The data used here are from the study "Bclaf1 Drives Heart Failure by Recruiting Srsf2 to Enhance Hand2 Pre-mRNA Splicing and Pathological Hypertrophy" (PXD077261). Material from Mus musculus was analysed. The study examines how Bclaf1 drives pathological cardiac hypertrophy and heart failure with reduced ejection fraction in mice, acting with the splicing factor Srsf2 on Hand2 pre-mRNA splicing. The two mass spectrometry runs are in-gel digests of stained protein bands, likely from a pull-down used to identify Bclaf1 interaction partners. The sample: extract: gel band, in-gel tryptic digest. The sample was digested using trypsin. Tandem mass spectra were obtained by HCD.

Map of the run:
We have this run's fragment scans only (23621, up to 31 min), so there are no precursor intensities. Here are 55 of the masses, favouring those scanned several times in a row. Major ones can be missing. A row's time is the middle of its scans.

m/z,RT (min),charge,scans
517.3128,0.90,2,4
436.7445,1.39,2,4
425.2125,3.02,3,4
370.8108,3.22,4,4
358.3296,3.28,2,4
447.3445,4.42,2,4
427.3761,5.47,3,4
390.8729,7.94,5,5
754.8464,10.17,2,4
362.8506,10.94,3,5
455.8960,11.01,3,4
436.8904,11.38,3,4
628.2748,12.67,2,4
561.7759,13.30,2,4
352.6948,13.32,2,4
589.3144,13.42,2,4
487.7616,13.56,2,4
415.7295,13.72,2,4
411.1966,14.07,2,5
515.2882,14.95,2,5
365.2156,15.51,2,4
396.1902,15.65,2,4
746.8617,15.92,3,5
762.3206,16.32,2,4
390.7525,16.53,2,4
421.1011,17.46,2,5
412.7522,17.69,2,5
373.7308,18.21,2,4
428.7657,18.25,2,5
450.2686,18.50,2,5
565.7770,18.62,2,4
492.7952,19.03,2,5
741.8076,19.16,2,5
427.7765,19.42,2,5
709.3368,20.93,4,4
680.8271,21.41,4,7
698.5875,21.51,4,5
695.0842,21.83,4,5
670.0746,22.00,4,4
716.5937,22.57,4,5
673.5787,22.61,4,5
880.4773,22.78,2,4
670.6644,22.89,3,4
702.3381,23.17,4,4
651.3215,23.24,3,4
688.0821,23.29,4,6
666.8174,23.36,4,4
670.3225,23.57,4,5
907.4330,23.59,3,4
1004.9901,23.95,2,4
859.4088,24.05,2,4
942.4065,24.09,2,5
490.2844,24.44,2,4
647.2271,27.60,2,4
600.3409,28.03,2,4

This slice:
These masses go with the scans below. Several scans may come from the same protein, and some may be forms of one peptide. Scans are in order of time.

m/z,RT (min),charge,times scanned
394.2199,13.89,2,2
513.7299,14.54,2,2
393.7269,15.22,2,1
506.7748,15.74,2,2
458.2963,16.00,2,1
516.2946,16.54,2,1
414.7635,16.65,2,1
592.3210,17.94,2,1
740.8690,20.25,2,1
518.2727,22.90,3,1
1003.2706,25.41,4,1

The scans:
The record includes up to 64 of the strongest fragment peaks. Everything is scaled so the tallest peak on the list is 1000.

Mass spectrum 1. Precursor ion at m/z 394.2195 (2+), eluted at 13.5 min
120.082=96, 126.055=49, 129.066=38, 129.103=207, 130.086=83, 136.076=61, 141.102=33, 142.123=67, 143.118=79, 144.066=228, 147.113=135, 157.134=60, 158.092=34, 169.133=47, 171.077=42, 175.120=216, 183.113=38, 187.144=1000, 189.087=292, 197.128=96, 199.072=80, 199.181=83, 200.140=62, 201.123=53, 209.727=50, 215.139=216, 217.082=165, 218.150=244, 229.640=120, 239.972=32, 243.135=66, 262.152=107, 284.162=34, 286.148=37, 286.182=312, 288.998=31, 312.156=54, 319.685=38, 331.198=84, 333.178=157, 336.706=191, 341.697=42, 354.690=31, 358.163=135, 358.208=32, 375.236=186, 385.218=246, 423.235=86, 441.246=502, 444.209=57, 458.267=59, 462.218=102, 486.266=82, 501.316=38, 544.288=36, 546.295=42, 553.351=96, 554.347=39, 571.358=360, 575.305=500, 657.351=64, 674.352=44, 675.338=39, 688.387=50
Likeliest peptide: QLAQEAK [75%]
Fragment matches: 441.246: b4; 385.218: parent-H2O^2; 218.150: y2; 129.103: y1-H2O; 147.113: y1; 423.235: b4-H2O; 130.086: y1-NH3; 200.140: y2-H2O; 201.123: y2-NH3; 546.295: y5

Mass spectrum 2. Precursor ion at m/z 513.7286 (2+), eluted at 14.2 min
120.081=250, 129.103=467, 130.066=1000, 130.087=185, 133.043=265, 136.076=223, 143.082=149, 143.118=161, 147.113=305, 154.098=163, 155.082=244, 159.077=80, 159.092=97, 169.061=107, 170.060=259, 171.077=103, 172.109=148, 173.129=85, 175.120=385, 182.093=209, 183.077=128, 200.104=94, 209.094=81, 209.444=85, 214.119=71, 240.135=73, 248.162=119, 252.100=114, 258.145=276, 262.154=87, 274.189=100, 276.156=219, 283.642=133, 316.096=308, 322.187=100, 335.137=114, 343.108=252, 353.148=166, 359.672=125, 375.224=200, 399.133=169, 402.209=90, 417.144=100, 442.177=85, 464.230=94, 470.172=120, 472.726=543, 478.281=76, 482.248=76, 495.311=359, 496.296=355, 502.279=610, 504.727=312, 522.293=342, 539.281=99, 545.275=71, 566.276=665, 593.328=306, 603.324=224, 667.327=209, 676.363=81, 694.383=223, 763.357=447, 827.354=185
Likeliest peptide: QAC(+57.02)TPM(+15.99)FR [99%]
Fragment matches: 566.276: y4; 502.279: y4-CH4SO; 763.357: y6-CH4SO; 175.120: y1; 504.727: parent-H2O^2; 133.043: imm. C(cam); 343.108: b3-NH3; 120.081: imm. F; 603.324: y5-CH4SO; 182.093: b2-H2O; 667.327: y5; 827.354: y6; 172.109: a2; 283.642: y4^2; 183.077: b2-NH3; 322.187: y2; 200.104: b2

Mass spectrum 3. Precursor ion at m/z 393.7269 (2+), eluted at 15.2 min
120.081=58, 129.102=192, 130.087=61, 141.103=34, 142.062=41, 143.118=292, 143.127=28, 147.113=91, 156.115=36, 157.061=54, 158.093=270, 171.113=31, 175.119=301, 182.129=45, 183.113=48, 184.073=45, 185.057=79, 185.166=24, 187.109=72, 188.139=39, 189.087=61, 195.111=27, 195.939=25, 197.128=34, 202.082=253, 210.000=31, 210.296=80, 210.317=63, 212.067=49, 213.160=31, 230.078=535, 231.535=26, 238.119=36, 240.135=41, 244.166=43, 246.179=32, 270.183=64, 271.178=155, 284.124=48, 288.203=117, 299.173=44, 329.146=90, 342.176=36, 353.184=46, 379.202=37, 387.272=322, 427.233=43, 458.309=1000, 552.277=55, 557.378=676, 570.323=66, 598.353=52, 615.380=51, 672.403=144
Likeliest peptide: GDGVAVLR [75%]; or GGDVAVLR [25%]
Fragment matches for the first candidate: 458.309: y4; 557.378: y5; 230.078: b3; 387.272: y3; 175.119: y1; 143.118: int VA-CO; 158.093: y1-NH3; 202.082: a3; 271.178: y2-NH3; 288.203: y2; 329.146: b4; 270.183: int VAV; 212.067: b3-H2O; 171.113: int VA; 213.160: int VL; 185.166: int VL-CO

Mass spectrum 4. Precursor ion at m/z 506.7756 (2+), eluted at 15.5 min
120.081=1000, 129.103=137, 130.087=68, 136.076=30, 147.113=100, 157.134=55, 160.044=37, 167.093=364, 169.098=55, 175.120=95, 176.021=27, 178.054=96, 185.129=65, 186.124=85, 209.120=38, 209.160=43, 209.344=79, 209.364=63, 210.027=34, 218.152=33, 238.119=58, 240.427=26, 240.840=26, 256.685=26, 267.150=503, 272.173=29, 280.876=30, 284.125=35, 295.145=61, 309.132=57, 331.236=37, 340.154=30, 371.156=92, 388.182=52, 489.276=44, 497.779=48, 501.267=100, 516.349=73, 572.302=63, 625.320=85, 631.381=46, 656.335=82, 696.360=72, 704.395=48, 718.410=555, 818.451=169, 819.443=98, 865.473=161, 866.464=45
Likeliest peptide: FFSDK(+57.02)IAK [65%]; or FFSD(+57.02)KIAK [5%]
Fragment matches for the first candidate: 120.081: imm. F; 718.410: y6; 267.150: a2; 865.473: y7; 129.103: y1-H2O; 147.113: y1; 501.267: int SDK(+57.02)I; 516.349: y4; 130.087: y1-NH3; 185.129: int IA; 295.145: b2; 157.134: int IA-CO; 388.182: int SDK(+57.02); 497.779: parent-H2O^2; 631.381: y5; 331.236: y3; 218.152: y2

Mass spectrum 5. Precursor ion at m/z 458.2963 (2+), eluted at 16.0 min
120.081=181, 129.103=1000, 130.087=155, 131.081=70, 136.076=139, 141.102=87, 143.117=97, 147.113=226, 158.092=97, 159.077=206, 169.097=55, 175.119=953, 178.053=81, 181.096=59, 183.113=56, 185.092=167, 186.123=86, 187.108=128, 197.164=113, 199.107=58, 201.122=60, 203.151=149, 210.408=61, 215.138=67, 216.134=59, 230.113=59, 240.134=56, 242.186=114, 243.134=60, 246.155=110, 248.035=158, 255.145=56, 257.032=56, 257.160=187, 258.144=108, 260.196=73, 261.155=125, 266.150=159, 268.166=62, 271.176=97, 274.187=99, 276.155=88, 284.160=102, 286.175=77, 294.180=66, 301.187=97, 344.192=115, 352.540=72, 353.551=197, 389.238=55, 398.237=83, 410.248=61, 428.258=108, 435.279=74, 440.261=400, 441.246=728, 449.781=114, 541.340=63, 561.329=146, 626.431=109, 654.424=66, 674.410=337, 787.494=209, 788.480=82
Likeliest peptide: KLLTALEK [99%]
Fragment matches: 129.103: y1-H2O; 674.410: y6; 147.113: y1; 787.494: y7; 130.087: y1-NH3; 561.329: y5; 242.186: b2; 449.781: parent-NH3^2; 258.144: y2-H2O; 276.155: y2; 389.238: y3

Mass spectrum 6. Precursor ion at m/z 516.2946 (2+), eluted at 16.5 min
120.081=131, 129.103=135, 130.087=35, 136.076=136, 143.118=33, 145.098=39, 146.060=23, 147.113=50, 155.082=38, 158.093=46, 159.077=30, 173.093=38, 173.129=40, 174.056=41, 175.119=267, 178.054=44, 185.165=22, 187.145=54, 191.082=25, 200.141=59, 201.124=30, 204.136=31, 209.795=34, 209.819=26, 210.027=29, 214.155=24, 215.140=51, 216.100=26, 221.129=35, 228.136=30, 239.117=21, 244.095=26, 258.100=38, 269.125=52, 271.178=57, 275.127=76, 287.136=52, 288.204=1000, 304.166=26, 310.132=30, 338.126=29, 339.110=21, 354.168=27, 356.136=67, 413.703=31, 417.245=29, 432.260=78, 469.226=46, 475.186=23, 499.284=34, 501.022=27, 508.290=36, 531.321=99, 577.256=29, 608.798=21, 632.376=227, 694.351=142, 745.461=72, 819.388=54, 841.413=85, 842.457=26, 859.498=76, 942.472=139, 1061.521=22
Likeliest peptide: ATNLTVSAVR [99%]
Fragment matches: 175.119: y1; 632.376: y6; 531.321: y5; 432.260: y4; 859.498: y8; 745.461: y7; 287.136: b3; 269.125: b3-H2O; 158.093: y1-NH3; 145.098: a2; 155.082: b2-H2O; 173.093: b2

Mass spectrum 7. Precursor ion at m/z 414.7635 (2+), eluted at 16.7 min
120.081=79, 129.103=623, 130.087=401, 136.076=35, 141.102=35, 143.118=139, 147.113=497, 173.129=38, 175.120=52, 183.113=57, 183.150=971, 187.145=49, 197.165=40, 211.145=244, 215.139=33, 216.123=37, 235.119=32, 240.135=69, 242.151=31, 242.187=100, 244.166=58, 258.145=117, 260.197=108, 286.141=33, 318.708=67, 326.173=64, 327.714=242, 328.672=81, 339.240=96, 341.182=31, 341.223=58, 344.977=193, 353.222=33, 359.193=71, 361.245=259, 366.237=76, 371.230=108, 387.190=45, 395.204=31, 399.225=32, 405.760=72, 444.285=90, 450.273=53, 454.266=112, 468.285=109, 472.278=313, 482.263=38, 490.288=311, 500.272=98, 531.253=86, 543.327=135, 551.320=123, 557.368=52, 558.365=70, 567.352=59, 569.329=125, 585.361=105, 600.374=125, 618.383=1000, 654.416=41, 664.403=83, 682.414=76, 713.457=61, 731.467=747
Likeliest peptide: KLTELPK [25%]; or LKETPLK [10%]; or KLTLEPK [5%]
Fragment matches for the first candidate: 129.103: y1-H2O; 147.113: y1; 130.087: y1-NH3; 472.278: b4; 569.329: y5-H2O; 454.266: b4-H2O; 468.285: y4-H2O; 585.361: b5; 242.187: b2; 339.240: y3-H2O; 444.285: a4; 664.403: b6-H2O; 682.414: b6; 405.760: parent-H2O^2; 567.352: b5-H2O; 244.166: y2; 557.368: a5; 654.416: a6

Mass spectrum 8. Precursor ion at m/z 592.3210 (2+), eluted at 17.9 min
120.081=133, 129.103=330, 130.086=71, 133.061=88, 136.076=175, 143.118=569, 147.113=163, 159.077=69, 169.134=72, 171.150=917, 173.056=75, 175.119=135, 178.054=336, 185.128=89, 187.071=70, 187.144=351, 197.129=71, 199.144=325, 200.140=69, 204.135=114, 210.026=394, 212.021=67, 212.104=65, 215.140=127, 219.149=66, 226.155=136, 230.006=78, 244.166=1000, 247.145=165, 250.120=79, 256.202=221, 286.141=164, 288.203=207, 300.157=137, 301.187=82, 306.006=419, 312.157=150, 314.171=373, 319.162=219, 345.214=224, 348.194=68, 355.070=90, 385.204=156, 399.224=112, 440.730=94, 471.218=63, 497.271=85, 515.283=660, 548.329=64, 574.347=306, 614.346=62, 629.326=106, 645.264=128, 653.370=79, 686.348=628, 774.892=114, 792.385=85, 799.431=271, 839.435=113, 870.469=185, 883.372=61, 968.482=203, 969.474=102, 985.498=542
Likeliest peptide: KGQALEPSEPK [98%]
Fragment matches: 244.166: y2; 686.348: y6; 314.171: b6^2; 129.103: y1-H2O; 799.431: y7; 870.469: y8; 147.113: y1; 226.155: y2-H2O; 130.086: y1-NH3

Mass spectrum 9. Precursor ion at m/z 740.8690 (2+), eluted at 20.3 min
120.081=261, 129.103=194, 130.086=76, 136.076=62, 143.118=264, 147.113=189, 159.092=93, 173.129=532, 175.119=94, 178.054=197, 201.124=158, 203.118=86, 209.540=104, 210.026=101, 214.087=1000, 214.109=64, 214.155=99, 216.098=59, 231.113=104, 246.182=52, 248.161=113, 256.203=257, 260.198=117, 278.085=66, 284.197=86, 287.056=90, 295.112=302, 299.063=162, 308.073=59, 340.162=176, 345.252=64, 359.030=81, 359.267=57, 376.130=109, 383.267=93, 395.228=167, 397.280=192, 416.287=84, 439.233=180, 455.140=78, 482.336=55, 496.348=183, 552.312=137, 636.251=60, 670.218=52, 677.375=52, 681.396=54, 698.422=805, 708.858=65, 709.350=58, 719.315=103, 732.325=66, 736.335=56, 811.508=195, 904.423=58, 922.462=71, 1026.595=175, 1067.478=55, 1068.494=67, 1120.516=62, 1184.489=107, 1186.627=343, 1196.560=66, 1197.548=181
Likeliest peptide: FM(+15.99)C(+57.02)SQLPNQVLK [99%]
Fragment matches: 698.422: y6; 1186.627: y10; 295.112: b2; 120.081: imm. F; 811.508: y7; 129.103: y1-H2O; 147.113: y1; 439.233: int PNQV; 340.162: int PNQ; 1026.595: y9; 552.312: int PNQVL; 260.198: y2; 376.130: int C(+57.02)SQ; 231.113: b2-CH4SO; 719.315: b6-CH4SO; 455.140: b3; 130.086: y1-NH3; 359.267: y3; 681.396: y6-NH3

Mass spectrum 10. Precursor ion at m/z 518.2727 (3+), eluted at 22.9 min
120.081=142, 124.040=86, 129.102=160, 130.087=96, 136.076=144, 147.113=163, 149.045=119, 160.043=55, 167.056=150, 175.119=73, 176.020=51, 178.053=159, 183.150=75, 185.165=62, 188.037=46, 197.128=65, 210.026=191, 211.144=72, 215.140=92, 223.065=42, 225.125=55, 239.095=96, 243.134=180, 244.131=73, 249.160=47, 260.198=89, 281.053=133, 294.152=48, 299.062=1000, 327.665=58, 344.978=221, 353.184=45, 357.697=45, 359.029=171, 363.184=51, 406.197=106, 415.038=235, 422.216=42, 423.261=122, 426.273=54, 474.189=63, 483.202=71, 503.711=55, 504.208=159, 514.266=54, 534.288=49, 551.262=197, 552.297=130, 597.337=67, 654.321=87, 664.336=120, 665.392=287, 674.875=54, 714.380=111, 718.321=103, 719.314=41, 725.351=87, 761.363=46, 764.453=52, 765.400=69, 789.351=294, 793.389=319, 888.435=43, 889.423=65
Likeliest peptide: GM(+15.99)LREDAVLEYLK [99%]
Fragment matches: 789.351: b7; 665.392: y5; 147.113: y1; 129.102: y1-H2O; 136.076: imm. Y; 552.297: y4; 423.261: y3; 406.197: int LEY; 718.321: b6; 130.087: y1-NH3; 260.198: y2; 654.321: b6-CH4SO; 514.266: int LRED; 674.875: y11^2; 764.453: y6; 534.288: y4-H2O; 761.363: a7; 888.435: b8

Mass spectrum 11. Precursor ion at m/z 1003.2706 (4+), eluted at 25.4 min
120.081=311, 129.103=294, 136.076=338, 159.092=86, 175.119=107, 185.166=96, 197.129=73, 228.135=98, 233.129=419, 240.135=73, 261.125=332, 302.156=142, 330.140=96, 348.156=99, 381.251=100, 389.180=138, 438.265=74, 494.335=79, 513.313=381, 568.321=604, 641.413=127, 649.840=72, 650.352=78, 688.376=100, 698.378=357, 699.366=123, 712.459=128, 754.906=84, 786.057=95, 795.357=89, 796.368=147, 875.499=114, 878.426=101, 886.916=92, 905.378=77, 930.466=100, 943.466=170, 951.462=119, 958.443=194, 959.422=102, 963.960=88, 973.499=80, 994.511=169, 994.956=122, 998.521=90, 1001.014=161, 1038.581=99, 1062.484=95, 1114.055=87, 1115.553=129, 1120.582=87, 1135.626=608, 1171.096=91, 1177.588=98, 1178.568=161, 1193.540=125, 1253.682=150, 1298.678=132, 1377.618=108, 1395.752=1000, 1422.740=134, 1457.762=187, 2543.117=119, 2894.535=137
Likeliest peptide: YPSYGLNYYQQKPVALINNQFLPYPYYAKPAAVR [99%]
Fragment matches: 1395.752: y12; 1135.626: y10; 568.321: y10^2; 233.129: a2; 513.313: y5; 698.378: y12^2; 136.076: imm. Y; 261.125: b2; 120.081: imm. F; 958.443: b8; 943.466: b16^2; 1298.678: y11; 712.459: y7; 641.413: y6; 875.499: y8; 1377.618: b11; 175.119: y1; 878.426: b15-NH3^2; 381.251: int PVAL; 1038.581: y9; 348.156: b3; 228.135: int LN; 330.140: b3-H2O; 795.357: b7; 1114.055: b19^2; 754.906: y13^2; 494.335: int PVALI; 438.265: y8^2; 197.129: int PV; 240.135: int PAA; 649.840: y11^2

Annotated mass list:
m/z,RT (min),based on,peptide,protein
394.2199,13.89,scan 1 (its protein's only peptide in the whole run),QLAQEAK (uncertain),"Fmnl3, if the peptide is right (rests on one peptide)"
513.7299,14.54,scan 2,QAC(+57.02)TPM(+15.99)FR,Shmt2
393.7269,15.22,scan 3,GDGVAVLR (uncertain),"Cpt2, if the peptide is right"
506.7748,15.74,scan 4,FFSDK(+57.02)IAK (uncertain),"CSN3 of Bos taurus, a contaminant, if the peptide is right"
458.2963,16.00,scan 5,KLLTALEK,Ifit1 (or a close relative)
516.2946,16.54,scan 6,ATNLTVSAVR,Cpt2
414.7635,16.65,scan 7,KLTELPK (only a guess),-
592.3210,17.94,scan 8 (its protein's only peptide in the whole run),KGQALEPSEPK,Nr4a3 (rests on one peptide)
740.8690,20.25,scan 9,FM(+15.99)C(+57.02)SQLPNQVLK,Ehd4
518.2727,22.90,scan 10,GM(+15.99)LREDAVLEYLK,Msn
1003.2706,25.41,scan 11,YPSYGLNYYQQKPVALINNQFLPYPYYAKPAAVR,"CSN3 of Bos taurus, a contaminant"